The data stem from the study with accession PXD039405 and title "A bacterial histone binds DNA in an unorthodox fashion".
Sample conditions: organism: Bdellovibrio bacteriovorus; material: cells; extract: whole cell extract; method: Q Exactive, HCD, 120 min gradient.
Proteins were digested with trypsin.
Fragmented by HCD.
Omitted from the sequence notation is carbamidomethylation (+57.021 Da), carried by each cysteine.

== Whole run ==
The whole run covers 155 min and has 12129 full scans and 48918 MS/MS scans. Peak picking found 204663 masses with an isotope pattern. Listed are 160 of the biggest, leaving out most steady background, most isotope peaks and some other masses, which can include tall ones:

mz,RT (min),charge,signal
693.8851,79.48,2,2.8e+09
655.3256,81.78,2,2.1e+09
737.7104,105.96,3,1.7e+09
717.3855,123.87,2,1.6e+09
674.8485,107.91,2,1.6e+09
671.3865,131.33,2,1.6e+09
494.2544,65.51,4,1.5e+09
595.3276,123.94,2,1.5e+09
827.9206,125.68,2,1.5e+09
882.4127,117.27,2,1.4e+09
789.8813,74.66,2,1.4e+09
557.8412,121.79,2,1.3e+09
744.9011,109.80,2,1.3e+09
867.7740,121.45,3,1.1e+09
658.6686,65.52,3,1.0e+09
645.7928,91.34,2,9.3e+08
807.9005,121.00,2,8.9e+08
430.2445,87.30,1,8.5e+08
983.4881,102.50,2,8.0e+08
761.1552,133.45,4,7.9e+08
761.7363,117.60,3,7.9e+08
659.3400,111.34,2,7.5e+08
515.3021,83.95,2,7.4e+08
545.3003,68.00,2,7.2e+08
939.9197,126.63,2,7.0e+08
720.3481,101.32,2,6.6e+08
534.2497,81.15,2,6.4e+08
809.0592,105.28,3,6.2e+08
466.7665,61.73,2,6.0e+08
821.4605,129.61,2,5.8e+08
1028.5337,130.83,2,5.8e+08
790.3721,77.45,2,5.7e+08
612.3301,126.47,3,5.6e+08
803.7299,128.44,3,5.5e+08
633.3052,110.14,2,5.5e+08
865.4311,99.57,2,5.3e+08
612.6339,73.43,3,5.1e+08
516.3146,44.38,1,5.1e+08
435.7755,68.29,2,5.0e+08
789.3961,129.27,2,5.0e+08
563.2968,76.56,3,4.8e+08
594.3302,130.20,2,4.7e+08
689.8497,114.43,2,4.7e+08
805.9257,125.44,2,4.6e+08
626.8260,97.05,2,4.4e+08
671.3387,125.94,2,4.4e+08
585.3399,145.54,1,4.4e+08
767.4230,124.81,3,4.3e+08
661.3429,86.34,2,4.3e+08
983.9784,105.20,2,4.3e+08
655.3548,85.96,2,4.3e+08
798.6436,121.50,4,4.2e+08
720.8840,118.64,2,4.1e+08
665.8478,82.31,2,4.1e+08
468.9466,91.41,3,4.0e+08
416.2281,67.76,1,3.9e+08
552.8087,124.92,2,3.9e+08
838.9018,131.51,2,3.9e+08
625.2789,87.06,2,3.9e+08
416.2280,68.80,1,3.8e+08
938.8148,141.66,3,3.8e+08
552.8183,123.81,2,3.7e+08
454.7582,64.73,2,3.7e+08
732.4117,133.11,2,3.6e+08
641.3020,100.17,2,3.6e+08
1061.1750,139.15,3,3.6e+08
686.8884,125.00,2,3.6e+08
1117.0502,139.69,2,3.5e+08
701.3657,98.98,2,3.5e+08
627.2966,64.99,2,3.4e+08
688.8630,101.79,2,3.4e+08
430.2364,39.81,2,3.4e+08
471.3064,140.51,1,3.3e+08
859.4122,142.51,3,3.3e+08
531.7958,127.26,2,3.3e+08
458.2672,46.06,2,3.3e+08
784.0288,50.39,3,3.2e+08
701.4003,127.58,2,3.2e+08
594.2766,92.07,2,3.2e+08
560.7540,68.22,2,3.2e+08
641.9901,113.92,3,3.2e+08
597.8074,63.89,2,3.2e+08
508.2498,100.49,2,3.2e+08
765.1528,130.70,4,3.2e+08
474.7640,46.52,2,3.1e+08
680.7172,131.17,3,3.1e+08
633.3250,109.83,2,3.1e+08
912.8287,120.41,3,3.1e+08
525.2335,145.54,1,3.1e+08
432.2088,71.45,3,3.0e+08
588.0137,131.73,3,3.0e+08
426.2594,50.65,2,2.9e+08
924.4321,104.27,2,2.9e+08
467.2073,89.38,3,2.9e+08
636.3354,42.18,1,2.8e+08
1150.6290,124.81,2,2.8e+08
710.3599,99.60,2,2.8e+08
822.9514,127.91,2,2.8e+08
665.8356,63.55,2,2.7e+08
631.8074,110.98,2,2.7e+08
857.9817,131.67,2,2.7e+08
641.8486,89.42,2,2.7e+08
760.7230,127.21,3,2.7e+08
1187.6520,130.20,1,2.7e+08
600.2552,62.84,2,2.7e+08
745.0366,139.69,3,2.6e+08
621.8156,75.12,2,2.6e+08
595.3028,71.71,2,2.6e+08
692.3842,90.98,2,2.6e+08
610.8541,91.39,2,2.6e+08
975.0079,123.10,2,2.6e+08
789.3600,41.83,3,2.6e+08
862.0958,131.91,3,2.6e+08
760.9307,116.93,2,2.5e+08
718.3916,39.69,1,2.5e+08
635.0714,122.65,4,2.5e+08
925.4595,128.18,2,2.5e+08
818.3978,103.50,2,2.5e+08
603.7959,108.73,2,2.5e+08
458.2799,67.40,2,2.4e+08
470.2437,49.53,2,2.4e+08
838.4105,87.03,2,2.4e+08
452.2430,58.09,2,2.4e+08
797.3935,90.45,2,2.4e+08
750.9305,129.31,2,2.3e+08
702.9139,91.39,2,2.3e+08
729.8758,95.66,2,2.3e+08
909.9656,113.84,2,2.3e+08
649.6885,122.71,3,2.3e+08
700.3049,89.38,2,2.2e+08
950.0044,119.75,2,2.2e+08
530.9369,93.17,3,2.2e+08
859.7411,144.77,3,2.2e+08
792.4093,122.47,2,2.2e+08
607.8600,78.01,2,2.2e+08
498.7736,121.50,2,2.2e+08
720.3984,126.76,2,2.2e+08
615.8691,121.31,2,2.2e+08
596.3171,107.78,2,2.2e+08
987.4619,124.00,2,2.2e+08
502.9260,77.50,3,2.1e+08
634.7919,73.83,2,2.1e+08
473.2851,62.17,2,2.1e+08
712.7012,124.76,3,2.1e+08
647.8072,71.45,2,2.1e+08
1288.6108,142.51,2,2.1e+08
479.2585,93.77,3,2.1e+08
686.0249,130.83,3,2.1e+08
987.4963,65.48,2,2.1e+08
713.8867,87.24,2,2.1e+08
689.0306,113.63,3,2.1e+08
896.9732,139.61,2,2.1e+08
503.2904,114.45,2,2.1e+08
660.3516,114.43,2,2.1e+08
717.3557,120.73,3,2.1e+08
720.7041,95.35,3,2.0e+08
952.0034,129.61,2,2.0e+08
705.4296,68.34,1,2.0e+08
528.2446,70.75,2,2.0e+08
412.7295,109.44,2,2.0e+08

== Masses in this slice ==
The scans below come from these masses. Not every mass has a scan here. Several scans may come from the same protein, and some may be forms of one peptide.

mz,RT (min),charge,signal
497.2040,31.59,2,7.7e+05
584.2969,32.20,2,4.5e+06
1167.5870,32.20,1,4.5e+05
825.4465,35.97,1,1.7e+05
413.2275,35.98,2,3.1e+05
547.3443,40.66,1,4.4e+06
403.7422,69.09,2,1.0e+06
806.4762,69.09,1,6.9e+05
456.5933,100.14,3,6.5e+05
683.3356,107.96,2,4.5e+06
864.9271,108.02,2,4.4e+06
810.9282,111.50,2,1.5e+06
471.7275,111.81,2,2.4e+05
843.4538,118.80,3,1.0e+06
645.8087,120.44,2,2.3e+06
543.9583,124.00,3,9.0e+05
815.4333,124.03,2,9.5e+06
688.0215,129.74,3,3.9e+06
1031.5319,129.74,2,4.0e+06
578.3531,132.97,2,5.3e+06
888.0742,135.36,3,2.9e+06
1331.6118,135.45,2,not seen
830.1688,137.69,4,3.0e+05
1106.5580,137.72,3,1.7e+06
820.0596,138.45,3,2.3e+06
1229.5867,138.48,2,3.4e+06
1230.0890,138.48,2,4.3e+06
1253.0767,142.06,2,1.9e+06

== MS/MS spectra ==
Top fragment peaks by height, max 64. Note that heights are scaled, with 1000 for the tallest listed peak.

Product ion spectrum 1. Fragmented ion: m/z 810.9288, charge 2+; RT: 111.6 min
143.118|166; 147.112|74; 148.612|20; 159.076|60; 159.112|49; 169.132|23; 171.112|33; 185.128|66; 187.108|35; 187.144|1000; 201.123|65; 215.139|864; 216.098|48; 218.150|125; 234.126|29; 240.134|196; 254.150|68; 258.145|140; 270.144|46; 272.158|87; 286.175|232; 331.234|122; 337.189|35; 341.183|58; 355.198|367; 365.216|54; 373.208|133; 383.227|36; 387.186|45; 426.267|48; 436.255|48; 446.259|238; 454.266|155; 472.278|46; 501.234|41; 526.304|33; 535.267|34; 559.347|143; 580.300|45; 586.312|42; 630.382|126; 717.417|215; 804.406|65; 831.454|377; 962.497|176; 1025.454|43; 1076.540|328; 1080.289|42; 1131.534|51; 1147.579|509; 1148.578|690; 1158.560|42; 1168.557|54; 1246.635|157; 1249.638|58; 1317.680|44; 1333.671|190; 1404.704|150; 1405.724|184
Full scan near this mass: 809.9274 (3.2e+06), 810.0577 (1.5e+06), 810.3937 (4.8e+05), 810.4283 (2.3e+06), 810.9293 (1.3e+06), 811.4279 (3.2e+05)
Ranking: {"TLASVANMNSALDIAK picked at isotope +2": "very high"}
From: Putative type 4 fimbrial biogenesis protein PilM (pilM, Q6MMP1)
Ion assignments: 143.118 is int VA-28, 147.112 is y1, 159.076 is int AS, 159.112 is int SV-28, 171.112 is int VA, 185.128 is int LA, 187.108 is int SV, 187.144 is a2, 201.123 is y2-17, 215.139 is b2, 218.150 is y2, 240.134 is int ASV-18, 254.150 is int LAS-18, 258.145 is int ASV, 272.158 is int LAS, 286.175 is b3, 331.234 is y3, 355.198 is b4-18, 373.208 is b4, 387.186 is int SALD, 446.259 is y4, 454.266 is b5-18, 472.278 is b5, 559.347 is y5, 630.382 is y6, 717.417 is y7, 831.454 is y8, 962.497 is y9, 1076.540 is y10, 1147.579 is y11, 1148.578 is y11 isotope, 1246.635 is y12, 1333.671 is y13, 1404.704 is y14

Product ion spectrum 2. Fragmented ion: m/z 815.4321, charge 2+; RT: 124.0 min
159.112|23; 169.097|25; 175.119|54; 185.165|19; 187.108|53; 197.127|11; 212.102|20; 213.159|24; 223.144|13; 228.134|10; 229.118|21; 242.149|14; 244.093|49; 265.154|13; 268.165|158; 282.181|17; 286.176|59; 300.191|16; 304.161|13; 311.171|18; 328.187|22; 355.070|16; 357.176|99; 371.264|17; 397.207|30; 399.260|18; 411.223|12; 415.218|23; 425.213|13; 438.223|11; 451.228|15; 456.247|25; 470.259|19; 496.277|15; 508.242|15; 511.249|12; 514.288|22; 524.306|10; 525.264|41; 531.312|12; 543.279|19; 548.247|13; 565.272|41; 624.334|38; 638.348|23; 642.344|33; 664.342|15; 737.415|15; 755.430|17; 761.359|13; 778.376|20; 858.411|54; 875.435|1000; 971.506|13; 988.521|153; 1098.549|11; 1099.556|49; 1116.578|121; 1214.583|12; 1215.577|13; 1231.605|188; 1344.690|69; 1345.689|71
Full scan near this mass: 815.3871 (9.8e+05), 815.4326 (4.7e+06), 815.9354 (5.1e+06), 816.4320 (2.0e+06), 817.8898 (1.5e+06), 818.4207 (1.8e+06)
Ranking: {"VSVLDQIPNVNFER": "very high"}
From: Putative type 4 fimbrial biogenesis protein PilM (pilM, Q6MMP1)
Ion assignments: 159.112 is a2, 169.097 is b2-18, 175.119 is y1, 185.165 is int VL-28, 187.108 is b2, 212.102 is int PN, 213.159 is int VL, 229.118 is int LD, 242.149 is int QI, 244.093 is int DQ, 268.165 is b3-18, 282.181 is int SVL-18, 286.176 is b3, 300.191 is int SVL, 304.161 is y2, 311.171 is int PNV, 328.187 is int VLD, 357.176 is int LDQ, 371.264 is a4, 399.260 is b4, 415.218 is int SVLD, 425.213 is int PNVN, 438.223 is y7^2+, 451.228 is y3, 456.247 is int VLDQ, 470.259 is int LDQI, 496.277 is b5-18, 514.288 is b5, 548.247 is y4-17, 565.272 is y4, 624.334 is b6-18, 642.344 is b6, 664.342 is y5, 737.415 is b7-18, 755.430 is b7, 761.359 is y6-17, 778.376 is y6, 858.411 is y7-17, 875.435 is y7, 988.521 is y8, 1099.556 is y9-17, 1116.578 is y9, 1214.583 is y10-17, 1215.577 is y10-17 isotope, 1231.605 is y10, 1344.690 is y11, 1345.689 is y11 isotope

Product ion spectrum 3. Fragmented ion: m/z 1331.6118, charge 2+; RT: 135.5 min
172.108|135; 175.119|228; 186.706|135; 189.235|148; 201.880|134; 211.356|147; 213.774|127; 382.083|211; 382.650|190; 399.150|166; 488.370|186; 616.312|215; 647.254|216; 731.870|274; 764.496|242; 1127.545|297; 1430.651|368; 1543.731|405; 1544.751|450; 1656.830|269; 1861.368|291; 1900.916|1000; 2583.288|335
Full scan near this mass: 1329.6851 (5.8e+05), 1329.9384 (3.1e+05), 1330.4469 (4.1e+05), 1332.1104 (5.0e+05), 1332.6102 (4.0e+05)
Ranking: {"AQDSNMDPFIISSEGTSFANVFER": "high"}
From: Putative type 4 fimbrial biogenesis protein PilM (pilM, Q6MMP1)
Ion assignments: 172.108 is a2, 175.119 is y1, 647.254 is b6, 1127.545 is y10, 1430.651 is y13, 1543.731 is y14, 1656.830 is y15, 1900.916 is y17

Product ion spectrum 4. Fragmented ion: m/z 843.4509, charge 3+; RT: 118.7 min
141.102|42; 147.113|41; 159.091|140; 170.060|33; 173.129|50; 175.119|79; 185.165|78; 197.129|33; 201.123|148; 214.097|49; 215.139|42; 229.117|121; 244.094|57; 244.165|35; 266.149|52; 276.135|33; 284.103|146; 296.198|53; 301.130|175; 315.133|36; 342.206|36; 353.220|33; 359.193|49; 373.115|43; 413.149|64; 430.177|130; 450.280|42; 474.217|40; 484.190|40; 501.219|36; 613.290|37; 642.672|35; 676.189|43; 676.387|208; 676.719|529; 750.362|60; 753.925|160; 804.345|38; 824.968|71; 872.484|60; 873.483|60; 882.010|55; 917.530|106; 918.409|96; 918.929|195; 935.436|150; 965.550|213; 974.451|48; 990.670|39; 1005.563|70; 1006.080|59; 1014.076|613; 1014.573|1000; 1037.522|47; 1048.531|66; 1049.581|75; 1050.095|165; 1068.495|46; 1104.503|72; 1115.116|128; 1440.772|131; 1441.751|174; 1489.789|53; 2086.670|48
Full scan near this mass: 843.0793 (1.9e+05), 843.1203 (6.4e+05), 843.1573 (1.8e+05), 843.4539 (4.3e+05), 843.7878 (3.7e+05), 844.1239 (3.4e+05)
Ranking: {"WNEAPPALAAPALNLNEEVRPVR picked at isotope +1": "high"}
From: Putative type 4 fimbrial biogenesis protein PilM (pilM, Q6MMP1)
Ion assignments: 159.091 is imm(W), 175.119 is y1, 266.149 is int APP, 284.103 is b2-17, 301.130 is b2, 315.133 is int NEA, 353.220 is int PALA, 413.149 is b3-17, 430.177 is b3, 484.190 is b4-17, 501.219 is b4, 753.925 is y13^2+, 824.968 is y15^2+, 872.484 is y16-18^2+, 965.550 is y18^2+, 1005.563 is y19-17^2+, 1014.076 is y19^2+, 1014.573 is y19^2+ isotope, 1049.581 is y20^2+, 1489.789 is y13-17

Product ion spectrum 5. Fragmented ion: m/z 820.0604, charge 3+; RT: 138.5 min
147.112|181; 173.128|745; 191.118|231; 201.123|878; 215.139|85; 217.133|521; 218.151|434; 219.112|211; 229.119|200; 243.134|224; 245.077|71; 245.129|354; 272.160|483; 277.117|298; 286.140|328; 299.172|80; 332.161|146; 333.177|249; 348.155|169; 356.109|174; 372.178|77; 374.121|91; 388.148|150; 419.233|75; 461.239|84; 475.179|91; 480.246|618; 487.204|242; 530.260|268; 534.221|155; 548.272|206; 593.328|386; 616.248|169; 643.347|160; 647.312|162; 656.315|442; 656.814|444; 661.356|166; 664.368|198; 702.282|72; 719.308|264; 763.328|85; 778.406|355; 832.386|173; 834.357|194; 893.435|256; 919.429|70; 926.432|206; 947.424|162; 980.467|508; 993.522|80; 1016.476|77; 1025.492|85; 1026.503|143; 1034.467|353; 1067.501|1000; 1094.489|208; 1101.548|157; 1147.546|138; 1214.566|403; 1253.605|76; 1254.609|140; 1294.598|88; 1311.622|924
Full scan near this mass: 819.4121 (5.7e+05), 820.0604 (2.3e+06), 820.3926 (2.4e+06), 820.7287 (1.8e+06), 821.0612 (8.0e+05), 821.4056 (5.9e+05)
Ranking: {"SLAFELEEDLPFSSDNAIFDAK": "very high"}
From: Putative type 4 fimbrial biogenesis protein PilM (pilM, Q6MMP1)
Ion assignments: 147.112 is y1, 173.128 is a2, 191.118 is int AF-28, 201.123 is b2, 215.139 is int EL-28, 217.133 is int PF-28, 218.151 is y2, 219.112 is int AF, 229.119 is int DL, 243.134 is int EL, 245.077 is int ED, 245.129 is int PF, 272.160 is b3, 277.117 is int FE, 299.172 is int NAI, 332.161 is int PFS, 333.177 is y3, 348.155 is int AFE, 356.109 is int EED-18, 372.178 is int ELE, 374.121 is int EED, 388.148 is int SDNA, 419.233 is b4, 461.239 is int LAFE, 480.246 is y4, 487.204 is int LEED, 530.260 is b5-18, 534.221 is int PFSSD, 548.272 is b5, 593.328 is y5, 643.347 is b6-18, 647.312 is y12-18^2+, 656.315 is y12^2+, 656.814 is y12^2+ isotope, 661.356 is b6, 664.368 is y6, 778.406 is y7, 893.435 is y8, 919.429 is b8, 980.467 is y9, 1034.467 is b9, 1067.501 is y10, 1147.546 is b10, 1214.566 is y11, 1294.598 is y12-17, 1311.622 is y12

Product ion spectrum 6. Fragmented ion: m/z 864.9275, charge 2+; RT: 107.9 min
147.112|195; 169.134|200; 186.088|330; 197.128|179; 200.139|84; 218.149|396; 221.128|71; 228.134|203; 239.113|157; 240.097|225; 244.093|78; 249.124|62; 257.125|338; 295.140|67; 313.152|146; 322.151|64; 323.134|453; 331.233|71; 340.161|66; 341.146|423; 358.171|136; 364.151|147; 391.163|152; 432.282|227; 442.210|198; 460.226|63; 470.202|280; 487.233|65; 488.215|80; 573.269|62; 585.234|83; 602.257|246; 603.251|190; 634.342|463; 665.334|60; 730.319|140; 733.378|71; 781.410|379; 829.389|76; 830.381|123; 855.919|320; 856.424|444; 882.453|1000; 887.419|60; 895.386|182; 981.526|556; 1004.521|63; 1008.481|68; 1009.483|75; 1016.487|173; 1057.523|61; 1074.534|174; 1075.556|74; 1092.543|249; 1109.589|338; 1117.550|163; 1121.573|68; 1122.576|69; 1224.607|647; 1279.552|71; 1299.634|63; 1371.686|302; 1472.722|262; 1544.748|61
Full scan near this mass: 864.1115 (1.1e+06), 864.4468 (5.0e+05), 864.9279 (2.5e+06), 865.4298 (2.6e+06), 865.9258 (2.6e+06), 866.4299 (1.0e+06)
Ranking: {"QGATFDQVTFSDTIAK": "very high"}
From: Putative type 4 fimbrial biogenesis protein PilM (pilM, Q6MMP1)
Ion assignments: 147.112 is y1, 186.088 is b2, 200.139 is y2-18, 218.149 is y2, 221.128 is int TF-28, 228.134 is int QV, 239.113 is b3-18, 240.097 is b3-17, 244.093 is int DQ, 249.124 is int TF, 257.125 is b3, 331.233 is y3, 340.161 is b4-18, 341.146 is b4-17, 358.171 is b4, 364.151 is int TFD, 391.163 is int FDQ, 432.282 is y4, 487.233 is b5-18, 488.215 is b5-17, 602.257 is b6-18, 603.251 is b6-17, 634.342 is y6, 730.319 is b7-18, 781.410 is y7, 829.389 is b8-18, 830.381 is b8-17, 855.919 is precursor-18^2+, 856.424 is precursor-17^2+, 882.453 is y8, 981.526 is y9, 1092.543 is y10-17, 1109.589 is y10, 1224.607 is y11, 1279.552 is b12-18, 1371.686 is y12, 1472.722 is y13

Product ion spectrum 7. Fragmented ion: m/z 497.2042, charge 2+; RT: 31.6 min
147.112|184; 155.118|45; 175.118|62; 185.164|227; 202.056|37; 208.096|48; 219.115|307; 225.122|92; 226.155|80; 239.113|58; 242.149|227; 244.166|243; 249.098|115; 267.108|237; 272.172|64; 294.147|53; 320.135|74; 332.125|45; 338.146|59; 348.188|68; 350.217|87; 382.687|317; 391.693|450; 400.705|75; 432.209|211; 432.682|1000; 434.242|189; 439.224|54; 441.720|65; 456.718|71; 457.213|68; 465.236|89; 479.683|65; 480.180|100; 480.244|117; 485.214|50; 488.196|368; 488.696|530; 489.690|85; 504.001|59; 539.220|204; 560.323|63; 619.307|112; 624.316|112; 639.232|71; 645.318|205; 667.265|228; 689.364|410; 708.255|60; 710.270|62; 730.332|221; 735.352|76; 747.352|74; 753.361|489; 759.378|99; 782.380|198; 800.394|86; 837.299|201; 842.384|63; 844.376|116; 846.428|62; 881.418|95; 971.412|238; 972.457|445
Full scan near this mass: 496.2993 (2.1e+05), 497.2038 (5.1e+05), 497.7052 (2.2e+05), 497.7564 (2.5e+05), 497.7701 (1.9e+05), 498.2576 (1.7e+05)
Ranking: unidentified

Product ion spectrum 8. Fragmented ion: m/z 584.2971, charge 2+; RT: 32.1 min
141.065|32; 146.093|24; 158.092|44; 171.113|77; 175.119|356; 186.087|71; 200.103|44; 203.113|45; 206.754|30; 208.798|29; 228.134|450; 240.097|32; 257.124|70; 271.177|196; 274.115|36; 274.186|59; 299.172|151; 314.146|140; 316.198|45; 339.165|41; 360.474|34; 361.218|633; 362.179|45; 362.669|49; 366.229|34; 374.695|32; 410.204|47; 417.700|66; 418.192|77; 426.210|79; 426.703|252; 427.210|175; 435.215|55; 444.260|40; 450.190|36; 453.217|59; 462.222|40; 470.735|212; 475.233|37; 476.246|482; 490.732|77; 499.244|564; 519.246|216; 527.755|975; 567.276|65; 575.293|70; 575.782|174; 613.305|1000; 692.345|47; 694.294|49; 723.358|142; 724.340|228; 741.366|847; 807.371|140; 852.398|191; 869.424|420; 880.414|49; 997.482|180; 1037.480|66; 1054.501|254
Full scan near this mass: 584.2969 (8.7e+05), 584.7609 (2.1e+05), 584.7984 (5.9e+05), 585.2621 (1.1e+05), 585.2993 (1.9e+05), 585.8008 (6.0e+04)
Ranking: {"LGGAQQHDSVR": "very high"}
From: Outer membrane protein W (ompW, P0A915, Escherichia coli)
Ion assignments: 158.092 is y1-17, 171.113 is b2, 175.119 is y1, 186.087 is int GGA, 200.103 is int AQ, 228.134 is b3, 257.124 is int QQ, 271.177 is a4, 274.186 is y2, 299.172 is b4, 314.146 is int GGAQ, 361.218 is y3, 362.179 is y6-18^2+, 362.669 is y6-17^2+, 410.204 is b5-17, 426.210 is y7-18^2+, 426.703 is y7-17^2+, 435.215 is y7^2+, 462.222 is y8-17^2+, 470.735 is y8^2+, 476.246 is y4, 490.732 is y9-17^2+, 499.244 is y9^2+, 519.246 is y10-17^2+, 527.755 is y10^2+, 575.293 is precursor-18^2+, 575.782 is precursor-17^2+, 613.305 is y5, 692.345 is b7, 723.358 is y6-18, 724.340 is y6-17, 741.366 is y6, 807.371 is b8, 852.398 is y7-17, 869.424 is y7, 997.482 is y9, 1037.480 is y10-17, 1054.501 is y10

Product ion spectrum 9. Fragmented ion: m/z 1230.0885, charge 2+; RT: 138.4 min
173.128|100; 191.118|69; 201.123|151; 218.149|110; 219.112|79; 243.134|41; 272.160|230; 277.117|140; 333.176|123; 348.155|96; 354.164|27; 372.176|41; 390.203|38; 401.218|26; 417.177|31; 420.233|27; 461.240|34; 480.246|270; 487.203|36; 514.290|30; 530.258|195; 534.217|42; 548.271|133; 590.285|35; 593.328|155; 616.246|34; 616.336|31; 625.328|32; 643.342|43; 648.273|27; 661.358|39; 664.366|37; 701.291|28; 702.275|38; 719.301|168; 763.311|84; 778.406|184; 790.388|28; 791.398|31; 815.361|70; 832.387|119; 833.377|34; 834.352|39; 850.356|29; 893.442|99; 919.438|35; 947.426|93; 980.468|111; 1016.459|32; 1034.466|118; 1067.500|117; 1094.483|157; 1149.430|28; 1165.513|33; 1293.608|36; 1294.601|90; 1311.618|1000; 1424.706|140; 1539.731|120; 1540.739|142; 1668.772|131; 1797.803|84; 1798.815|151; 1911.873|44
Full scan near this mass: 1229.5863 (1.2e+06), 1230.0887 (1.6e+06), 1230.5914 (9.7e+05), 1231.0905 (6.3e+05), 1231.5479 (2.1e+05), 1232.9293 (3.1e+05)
Ranking: {"SLAFELEEDLPFSSDNAIFDAK picked at isotope +1": "very high"}
From: Putative type 4 fimbrial biogenesis protein PilM (pilM, Q6MMP1)
Ion assignments: 173.128 is a2, 191.118 is int AF-28, 201.123 is b2, 218.149 is y2, 219.112 is int AF, 243.134 is int EL, 272.160 is b3, 277.117 is int FE, 333.176 is y3, 348.155 is int AFE, 354.164 is int ELE-18, 372.176 is int ELE, 390.203 is int FEL, 401.218 is b4-18, 461.240 is int LAFE, 480.246 is y4, 487.203 is int LEED, 530.258 is b5-18, 534.217 is int PFSSD, 548.271 is b5, 593.328 is y5, 643.342 is b6-18, 661.358 is b6, 664.366 is y6, 778.406 is y7, 893.442 is y8, 919.438 is b8, 980.468 is y9, 1016.459 is b9-18, 1034.466 is b9, 1067.500 is y10, 1293.608 is y12-18, 1294.601 is y12-17, 1311.618 is y12, 1424.706 is y13, 1539.731 is y14, 1540.739 is y14 isotope, 1668.772 is y15, 1797.803 is y16, 1798.815 is y16 isotope

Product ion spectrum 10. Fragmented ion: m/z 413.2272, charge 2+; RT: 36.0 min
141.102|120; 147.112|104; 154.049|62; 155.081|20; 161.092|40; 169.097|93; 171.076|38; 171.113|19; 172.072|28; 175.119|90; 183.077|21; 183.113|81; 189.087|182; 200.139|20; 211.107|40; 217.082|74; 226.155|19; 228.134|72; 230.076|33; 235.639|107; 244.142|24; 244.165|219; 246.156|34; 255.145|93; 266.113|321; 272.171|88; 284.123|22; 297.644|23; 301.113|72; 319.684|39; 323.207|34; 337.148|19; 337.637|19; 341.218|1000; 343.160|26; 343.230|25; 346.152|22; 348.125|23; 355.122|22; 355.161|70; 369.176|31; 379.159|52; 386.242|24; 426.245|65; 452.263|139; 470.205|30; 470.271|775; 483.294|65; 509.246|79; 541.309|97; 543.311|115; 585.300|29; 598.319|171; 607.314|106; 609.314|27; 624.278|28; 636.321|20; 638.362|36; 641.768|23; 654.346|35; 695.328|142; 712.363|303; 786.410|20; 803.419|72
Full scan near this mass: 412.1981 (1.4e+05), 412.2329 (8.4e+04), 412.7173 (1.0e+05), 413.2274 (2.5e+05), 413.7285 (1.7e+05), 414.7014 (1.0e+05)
Ranking: {"INDAAPPK": "very high"}
From: Putative type 4 fimbrial biogenesis protein PilM (pilM, Q6MMP1)
Ion assignments: 147.112 is y1, 200.139 is a2, 211.107 is b2-17, 226.155 is y2-18, 228.134 is b2, 244.165 is y2, 301.113 is int NDA, 323.207 is y3-18, 341.218 is y3, 343.160 is b3, 355.161 is int DAAP, 483.294 is y5, 598.319 is y6, 695.328 is y7-17, 712.363 is y7

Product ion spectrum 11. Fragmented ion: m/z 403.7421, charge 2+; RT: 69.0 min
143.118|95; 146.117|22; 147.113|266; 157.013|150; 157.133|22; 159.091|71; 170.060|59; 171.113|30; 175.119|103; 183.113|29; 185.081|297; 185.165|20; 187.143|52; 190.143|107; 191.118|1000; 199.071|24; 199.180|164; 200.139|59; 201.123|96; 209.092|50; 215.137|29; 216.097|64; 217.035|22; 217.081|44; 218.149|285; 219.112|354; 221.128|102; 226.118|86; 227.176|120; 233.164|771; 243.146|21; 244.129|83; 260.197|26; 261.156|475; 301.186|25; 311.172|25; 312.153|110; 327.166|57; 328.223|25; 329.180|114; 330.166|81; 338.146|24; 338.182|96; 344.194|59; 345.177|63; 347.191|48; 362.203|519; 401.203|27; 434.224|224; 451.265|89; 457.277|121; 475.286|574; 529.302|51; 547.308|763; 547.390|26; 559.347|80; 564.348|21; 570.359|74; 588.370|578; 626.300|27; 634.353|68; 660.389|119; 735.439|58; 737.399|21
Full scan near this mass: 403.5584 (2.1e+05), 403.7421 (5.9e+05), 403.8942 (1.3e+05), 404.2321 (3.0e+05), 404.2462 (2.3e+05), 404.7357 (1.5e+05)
Ranking: {"AFILTNK": "very high"}
From: Putative type 4 fimbrial biogenesis protein PilM (pilM, Q6MMP1)
Ion assignments: 147.113 is y1, 187.143 is int LT-28, 191.118 is a2, 199.180 is int IL-28, 215.137 is int LT, 216.097 is int TN, 219.112 is b2, 227.176 is int IL, 243.146 is y2-18, 244.129 is y2-17, 261.156 is y2, 311.172 is int LTN-18, 328.223 is int ILT, 329.180 is int LTN, 344.194 is y3-18, 345.177 is y3-17, 362.203 is y3, 457.277 is y4-18, 475.286 is y4, 570.359 is y5-18, 588.370 is y5, 735.439 is y6

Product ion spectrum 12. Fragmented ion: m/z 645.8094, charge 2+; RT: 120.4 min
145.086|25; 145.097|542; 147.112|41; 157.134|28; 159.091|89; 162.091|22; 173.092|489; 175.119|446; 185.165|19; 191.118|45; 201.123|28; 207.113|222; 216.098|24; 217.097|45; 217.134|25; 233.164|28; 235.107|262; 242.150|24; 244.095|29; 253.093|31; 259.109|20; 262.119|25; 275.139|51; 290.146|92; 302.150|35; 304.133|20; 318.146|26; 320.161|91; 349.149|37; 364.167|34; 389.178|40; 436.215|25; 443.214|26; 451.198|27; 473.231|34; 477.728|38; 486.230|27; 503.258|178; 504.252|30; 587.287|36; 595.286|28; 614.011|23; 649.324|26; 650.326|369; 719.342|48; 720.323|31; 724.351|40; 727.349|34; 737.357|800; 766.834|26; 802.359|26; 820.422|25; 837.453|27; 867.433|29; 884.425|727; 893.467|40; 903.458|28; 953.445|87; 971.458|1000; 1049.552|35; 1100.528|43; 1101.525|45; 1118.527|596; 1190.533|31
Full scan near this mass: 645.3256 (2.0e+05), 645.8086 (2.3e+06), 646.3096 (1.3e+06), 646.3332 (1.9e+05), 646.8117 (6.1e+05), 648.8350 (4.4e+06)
Ranking: {"TAFSFSFNVDR": "very high"}
From: Putative type 4 fimbrial biogenesis protein PilM (pilM, Q6MMP1)
Ion assignments: 145.097 is a2, 173.092 is b2, 175.119 is y1, 207.113 is int FS-28, 217.097 is int FS-18, 235.107 is int FS, 262.119 is int FN, 290.146 is y2, 302.150 is b3-18, 320.161 is b3, 349.149 is int SFN, 389.178 is b4-18, 486.230 is y8^2+, 503.258 is y4, 595.286 is y10^2+, 650.326 is y5, 719.342 is y6-18, 737.357 is y6, 884.425 is y7, 953.445 is y8-18, 971.458 is y8, 1118.527 is y9

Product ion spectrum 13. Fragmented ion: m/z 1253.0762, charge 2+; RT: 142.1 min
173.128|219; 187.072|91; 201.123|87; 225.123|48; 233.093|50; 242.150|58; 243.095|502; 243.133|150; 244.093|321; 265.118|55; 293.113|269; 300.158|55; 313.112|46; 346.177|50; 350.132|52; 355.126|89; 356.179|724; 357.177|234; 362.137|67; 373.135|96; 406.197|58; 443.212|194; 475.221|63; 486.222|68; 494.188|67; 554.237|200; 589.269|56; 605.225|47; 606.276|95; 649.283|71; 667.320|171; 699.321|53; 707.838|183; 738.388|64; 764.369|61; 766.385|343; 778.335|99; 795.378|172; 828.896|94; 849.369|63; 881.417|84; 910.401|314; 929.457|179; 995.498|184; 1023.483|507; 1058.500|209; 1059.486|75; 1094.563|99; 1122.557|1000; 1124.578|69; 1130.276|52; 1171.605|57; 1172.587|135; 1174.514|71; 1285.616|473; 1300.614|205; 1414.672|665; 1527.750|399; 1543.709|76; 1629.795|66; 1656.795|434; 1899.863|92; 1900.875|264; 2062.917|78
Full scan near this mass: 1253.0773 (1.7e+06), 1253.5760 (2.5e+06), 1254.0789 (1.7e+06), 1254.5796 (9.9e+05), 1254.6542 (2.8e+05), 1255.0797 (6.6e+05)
Ranking: unknown

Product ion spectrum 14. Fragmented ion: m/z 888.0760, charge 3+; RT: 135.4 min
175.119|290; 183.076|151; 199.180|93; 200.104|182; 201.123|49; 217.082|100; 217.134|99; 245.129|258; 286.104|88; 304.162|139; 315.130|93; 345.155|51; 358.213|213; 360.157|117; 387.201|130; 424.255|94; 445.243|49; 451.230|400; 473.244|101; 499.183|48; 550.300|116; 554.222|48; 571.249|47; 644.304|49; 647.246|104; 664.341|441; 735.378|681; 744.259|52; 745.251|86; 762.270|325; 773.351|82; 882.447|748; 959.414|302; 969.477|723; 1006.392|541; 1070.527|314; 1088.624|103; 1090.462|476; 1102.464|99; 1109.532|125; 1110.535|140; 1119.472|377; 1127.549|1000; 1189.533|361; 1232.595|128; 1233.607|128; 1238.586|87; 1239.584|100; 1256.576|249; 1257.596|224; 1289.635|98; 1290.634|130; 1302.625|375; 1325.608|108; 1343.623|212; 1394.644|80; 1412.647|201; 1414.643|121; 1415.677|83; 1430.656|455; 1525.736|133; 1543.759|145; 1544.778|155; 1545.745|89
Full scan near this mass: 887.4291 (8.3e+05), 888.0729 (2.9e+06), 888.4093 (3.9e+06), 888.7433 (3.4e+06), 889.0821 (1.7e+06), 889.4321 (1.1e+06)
Same neutral mass as scan 3, at another charge and at about the same time. Shared peaks include scan 3's b6, y1, y10 and y13.
Ranking: {"AQDSNMDPFIISSEGTSFANVFER": "very high"}
From: Putative type 4 fimbrial biogenesis protein PilM (pilM, Q6MMP1)
Ion assignments: 175.119 is y1, 183.076 is b2-17, 200.104 is b2, 201.123 is int IS, 217.082 is int SE, 217.134 is int PF-28, 245.129 is int PF, 304.162 is y2, 315.130 is b3, 358.213 is int PFI, 360.157 is int DPF, 451.230 is y3, 499.183 is b5-17, 550.300 is y4, 647.246 is b6, 664.341 is y5, 735.378 is y6, 744.259 is b7-18, 745.251 is b7-17, 762.270 is b7, 882.447 is y7, 969.477 is y8, 1006.392 is b9, 1070.527 is y9, 1109.532 is y10-18, 1110.535 is y10-18 isotope, 1119.472 is b10, 1127.549 is y10, 1238.586 is y11-18, 1239.584 is y11-18 isotope, 1325.608 is y12-18, 1343.623 is y12, 1412.647 is y13-18, 1430.656 is y13, 1525.736 is y14-18

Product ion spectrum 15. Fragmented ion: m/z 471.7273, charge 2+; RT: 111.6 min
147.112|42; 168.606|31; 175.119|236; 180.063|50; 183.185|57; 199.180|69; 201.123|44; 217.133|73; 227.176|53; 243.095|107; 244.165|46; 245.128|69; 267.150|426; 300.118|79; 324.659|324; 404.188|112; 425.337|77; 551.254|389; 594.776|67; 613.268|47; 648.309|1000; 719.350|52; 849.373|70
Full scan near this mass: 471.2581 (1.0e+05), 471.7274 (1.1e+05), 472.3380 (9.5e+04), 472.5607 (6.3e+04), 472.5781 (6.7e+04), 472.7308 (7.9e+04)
Ranking: {"FFPFNDR": "very high"}
From: Putative type 4 fimbrial biogenesis protein PilM (pilM, Q6MMP1)
Ion assignments: 175.119 is y1, 217.133 is int FP-28, 245.128 is int FP, 267.150 is a2, 324.659 is y5^2+, 404.188 is y3, 551.254 is y4, 648.309 is y5

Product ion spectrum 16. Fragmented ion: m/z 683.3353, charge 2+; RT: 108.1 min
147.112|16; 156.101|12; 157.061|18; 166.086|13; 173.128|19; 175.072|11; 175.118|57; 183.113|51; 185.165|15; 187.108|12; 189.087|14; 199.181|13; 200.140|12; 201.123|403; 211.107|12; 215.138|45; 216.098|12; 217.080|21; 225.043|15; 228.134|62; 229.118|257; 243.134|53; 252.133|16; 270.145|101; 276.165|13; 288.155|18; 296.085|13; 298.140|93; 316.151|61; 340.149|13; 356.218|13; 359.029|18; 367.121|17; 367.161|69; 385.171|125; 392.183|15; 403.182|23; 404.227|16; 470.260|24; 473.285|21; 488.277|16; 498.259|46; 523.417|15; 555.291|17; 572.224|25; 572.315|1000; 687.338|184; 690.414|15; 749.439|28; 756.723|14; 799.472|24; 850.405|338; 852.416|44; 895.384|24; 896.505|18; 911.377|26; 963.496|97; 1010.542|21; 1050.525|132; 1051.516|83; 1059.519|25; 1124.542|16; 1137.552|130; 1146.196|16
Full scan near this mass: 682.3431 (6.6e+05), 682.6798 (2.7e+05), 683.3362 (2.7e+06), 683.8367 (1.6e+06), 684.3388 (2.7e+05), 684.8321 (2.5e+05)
Ranking: {"DLSSLYDPAQTR": "very high"}
From: Putative type 4 fimbrial biogenesis protein PilM (pilM, Q6MMP1)
Ion assignments: 157.061 is int SS-18, 175.072 is int SS, 175.118 is y1, 201.123 is a2, 211.107 is b2-18, 229.118 is b2, 276.165 is y2, 288.155 is a3, 298.140 is b3-18, 316.151 is b3, 385.171 is b4-18, 392.183 is int LYD, 403.182 is b4, 404.227 is y3, 498.259 is b5-18, 555.291 is y5-17, 572.315 is y5, 687.338 is y6, 850.405 is y7, 963.496 is y8, 1050.525 is y9, 1137.552 is y10

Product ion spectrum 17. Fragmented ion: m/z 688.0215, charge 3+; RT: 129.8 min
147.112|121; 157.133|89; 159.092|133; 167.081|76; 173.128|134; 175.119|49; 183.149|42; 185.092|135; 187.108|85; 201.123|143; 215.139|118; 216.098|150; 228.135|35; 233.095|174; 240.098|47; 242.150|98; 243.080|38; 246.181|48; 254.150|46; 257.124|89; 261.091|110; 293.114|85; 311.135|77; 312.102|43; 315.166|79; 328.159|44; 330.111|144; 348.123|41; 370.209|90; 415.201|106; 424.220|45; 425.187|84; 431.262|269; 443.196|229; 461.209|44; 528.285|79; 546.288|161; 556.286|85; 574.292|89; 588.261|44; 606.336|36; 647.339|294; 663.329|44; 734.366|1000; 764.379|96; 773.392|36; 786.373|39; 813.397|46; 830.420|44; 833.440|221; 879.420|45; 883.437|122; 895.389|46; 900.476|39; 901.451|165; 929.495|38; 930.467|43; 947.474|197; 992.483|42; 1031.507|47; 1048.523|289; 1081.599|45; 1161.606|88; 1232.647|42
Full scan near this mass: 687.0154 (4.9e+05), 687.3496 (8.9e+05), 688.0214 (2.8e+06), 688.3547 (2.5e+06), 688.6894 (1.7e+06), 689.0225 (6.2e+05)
Ranking: {"EMSLLQQALTNVSTDGQVK": "very high"}
From: Putative type 4 fimbrial biogenesis protein PilM (pilM, Q6MMP1)
Ion assignments: 147.112 is y1, 173.128 is int SL-28, 187.108 is int VS, 201.123 is int SL, 215.139 is int LT, 216.098 is int TN, 228.135 is int QV, 233.095 is a2, 242.150 is int LQ, 243.080 is b2-18, 246.181 is y2, 257.124 is int QQ, 261.091 is b2, 315.166 is y6-18^2+, 328.159 is int QQA, 330.111 is b3-18, 348.123 is b3, 370.209 is int LQQ, 431.262 is y4, 443.196 is b4-18, 461.209 is b4, 528.285 is y5-18, 546.288 is y5, 556.286 is b5-18, 574.292 is b5, 647.339 is y6, 734.366 is y7, 813.397 is b7-17, 830.420 is b7, 833.440 is y8, 883.437 is b8-18, 901.451 is b8, 930.467 is y9-17, 947.474 is y9, 1031.507 is y10-17, 1048.523 is y10, 1161.606 is y11, 1232.647 is y12

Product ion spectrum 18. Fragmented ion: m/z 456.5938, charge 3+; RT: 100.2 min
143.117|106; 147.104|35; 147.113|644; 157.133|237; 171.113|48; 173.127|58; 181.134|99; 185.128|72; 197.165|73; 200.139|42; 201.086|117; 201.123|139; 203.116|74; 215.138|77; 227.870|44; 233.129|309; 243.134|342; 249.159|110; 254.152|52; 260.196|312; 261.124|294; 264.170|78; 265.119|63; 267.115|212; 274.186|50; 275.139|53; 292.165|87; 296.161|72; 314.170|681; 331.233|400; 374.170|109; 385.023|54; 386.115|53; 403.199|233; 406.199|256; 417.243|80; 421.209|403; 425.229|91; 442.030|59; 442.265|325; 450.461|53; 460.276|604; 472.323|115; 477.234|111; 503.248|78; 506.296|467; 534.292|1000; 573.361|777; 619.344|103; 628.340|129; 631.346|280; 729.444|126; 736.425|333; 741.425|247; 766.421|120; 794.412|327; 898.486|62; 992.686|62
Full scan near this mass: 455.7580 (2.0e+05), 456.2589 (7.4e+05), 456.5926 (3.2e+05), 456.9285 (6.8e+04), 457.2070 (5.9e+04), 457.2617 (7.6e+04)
Ranking: {"KYEIPYIEAIK picked at isotope +1": "very high"}
From: Putative type 4 fimbrial biogenesis protein PilM (pilM, Q6MMP1)
Ion assignments: 147.113 is y1, 157.133 is int AI-28, 185.128 is int AI, 201.086 is int EA, 215.138 is int EI-28, 233.129 is int PY-28, 243.134 is int EI, 260.196 is y2, 261.124 is int PY, 264.170 is a2, 275.139 is b2-17, 292.165 is b2, 296.161 is int IEA-18, 314.170 is int IEA, 331.233 is y3, 403.199 is b3-18, 406.199 is int YEI, 417.243 is y7^2+, 421.209 is b3, 442.265 is y4-18, 460.276 is y4, 477.234 is int YIEA, 503.248 is int YEIP, 506.296 is a4, 534.292 is b4, 573.361 is y5, 631.346 is b5, 736.425 is y6, 794.412 is b6

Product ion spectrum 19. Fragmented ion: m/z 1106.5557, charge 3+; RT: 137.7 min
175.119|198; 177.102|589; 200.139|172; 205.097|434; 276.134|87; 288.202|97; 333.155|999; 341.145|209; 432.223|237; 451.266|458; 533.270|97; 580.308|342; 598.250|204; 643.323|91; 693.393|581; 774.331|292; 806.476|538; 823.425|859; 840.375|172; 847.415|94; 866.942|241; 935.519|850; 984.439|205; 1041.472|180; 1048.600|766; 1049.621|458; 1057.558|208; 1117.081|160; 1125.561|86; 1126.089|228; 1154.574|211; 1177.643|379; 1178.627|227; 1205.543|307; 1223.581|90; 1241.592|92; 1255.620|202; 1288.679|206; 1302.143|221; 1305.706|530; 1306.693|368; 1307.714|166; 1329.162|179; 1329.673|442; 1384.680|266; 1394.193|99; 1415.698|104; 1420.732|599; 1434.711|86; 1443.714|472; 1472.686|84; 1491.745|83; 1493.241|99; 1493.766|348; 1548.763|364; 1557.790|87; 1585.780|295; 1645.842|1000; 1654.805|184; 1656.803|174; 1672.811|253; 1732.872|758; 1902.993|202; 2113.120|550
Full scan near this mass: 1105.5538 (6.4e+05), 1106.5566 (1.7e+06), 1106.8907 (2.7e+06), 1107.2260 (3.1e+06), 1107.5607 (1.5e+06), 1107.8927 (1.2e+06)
Ranking: {"GFQVTQFMEHPLGISPGADQELEILEYLR": "very high"}
From: Putative type 4 fimbrial biogenesis protein PilM (pilM, Q6MMP1)
Ion assignments: 175.119 is y1, 177.102 is a2, 205.097 is b2, 276.134 is int FQ, 288.202 is y2, 333.155 is b3, 341.145 is int PGAD, 432.223 is b4, 451.266 is y3, 533.270 is b5, 580.308 is y4, 598.250 is int PGADQE, 643.323 is b6-18, 693.393 is y5, 806.476 is y6, 823.425 is y14^2+, 866.942 is y15^2+, 935.519 is y7, 1048.600 is y8, 1117.081 is y20-17^2+, 1177.643 is y9, 1205.543 is b10, 1255.620 is y22^2+, 1288.679 is y10-17, 1305.706 is y10, 1329.162 is y23^2+, 1329.673 is y23^2+ isotope, 1384.680 is y24-17^2+, 1420.732 is y11, 1434.711 is y25-18^2+, 1443.714 is y25^2+, 1472.686 is b13, 1493.241 is y26^2+, 1557.790 is a14, 1585.780 is b14, 1645.842 is y14, 1654.805 is b15-18, 1672.811 is b15, 1732.872 is y15, 1902.993 is y17, 2113.120 is y19

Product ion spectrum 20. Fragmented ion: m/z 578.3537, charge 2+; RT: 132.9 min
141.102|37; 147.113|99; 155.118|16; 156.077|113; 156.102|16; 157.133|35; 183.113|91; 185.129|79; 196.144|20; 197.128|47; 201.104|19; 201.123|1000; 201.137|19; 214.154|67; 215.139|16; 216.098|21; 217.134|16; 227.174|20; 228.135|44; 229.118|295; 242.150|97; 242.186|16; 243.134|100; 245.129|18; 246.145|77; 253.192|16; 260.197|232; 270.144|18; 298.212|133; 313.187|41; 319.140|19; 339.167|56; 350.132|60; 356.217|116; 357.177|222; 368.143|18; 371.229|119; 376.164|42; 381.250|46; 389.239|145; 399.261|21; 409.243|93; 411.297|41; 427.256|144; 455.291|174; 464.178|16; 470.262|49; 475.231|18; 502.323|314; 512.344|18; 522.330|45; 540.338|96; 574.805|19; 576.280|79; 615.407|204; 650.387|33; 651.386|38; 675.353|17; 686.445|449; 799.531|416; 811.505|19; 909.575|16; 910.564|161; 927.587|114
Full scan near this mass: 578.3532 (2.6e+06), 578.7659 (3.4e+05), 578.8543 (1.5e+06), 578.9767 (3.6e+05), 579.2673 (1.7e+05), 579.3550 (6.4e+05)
Ranking: {"DLQLAILELK": "very high"}
From: Putative type 4 fimbrial biogenesis protein PilM (pilM, Q6MMP1)
Ion assignments: 147.113 is y1, 157.133 is int LA-28, 185.129 is int LA, 201.123 is a2, 214.154 is int LQ-28, 215.139 is int LE-28, 227.174 is int IL, 229.118 is b2, 242.150 is int LQ, 242.186 is y2-18, 243.134 is int LE, 260.197 is y2, 298.212 is int LAI, 313.187 is int QLA, 339.167 is b3-18, 356.217 is int ILE, 357.177 is b3, 371.229 is y3-18, 389.239 is y3, 411.297 is int LAIL, 427.256 is int AILE, 455.291 is y8-18^2+, 470.262 is b4, 502.323 is y4, 615.407 is y5, 686.445 is y6, 799.531 is y7, 909.575 is y8-18, 910.564 is y8-17, 927.587 is y8

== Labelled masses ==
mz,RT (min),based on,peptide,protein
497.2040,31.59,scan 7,unknown,-
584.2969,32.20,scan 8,LGGAQQHDSVR,ompW
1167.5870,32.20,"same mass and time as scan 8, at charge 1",LGGAQQHDSVR,ompW
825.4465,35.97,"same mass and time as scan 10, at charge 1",INDAAPPK,pilM
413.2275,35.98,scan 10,INDAAPPK,pilM
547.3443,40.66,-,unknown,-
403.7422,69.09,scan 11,AFILTNK,pilM
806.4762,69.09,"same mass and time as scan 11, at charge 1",AFILTNK,pilM
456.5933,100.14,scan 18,KYEIPYIEAIK picked at isotope +1,pilM
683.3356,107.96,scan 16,DLSSLYDPAQTR,pilM
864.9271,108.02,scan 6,QGATFDQVTFSDTIAK,pilM
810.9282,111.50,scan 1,TLASVANMNSALDIAK picked at isotope +2,pilM
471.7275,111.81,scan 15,FFPFNDR,pilM
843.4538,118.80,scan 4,WNEAPPALAAPALNLNEEVRPVR picked at isotope +1,pilM
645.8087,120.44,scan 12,TAFSFSFNVDR,pilM
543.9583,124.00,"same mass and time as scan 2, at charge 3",VSVLDQIPNVNFER,pilM
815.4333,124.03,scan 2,VSVLDQIPNVNFER,pilM
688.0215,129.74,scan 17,EMSLLQQALTNVSTDGQVK,pilM
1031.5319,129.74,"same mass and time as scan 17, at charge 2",EMSLLQQALTNVSTDGQVK,pilM
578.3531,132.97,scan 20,DLQLAILELK,pilM
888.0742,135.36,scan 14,AQDSNMDPFIISSEGTSFANVFER,pilM
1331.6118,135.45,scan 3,AQDSNMDPFIISSEGTSFANVFER,pilM
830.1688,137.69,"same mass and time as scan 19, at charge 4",GFQVTQFMEHPLGISPGADQELEILEYLR,pilM
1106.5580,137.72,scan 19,GFQVTQFMEHPLGISPGADQELEILEYLR,pilM
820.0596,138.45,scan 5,SLAFELEEDLPFSSDNAIFDAK,pilM
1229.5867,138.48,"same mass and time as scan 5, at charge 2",SLAFELEEDLPFSSDNAIFDAK,pilM
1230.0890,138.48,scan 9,SLAFELEEDLPFSSDNAIFDAK picked at isotope +1,pilM
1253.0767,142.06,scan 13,unknown,-

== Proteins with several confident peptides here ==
- Scans 1, 2, 3, 4, 5, 6, 9, 10, 11, 12, 14, 15, 16, 17, 18, 19 and 20: 15 peptides of Putative type 4 fimbrial biogenesis protein PilM (pilM, Q6MMP1). These scans cover residues 126-166, 182-188, 194-215, 243-289, 332-342, 348-370, 378-387, 424-437, 557-572, 574-581, 609-627 and 640-650 of its 657 residues.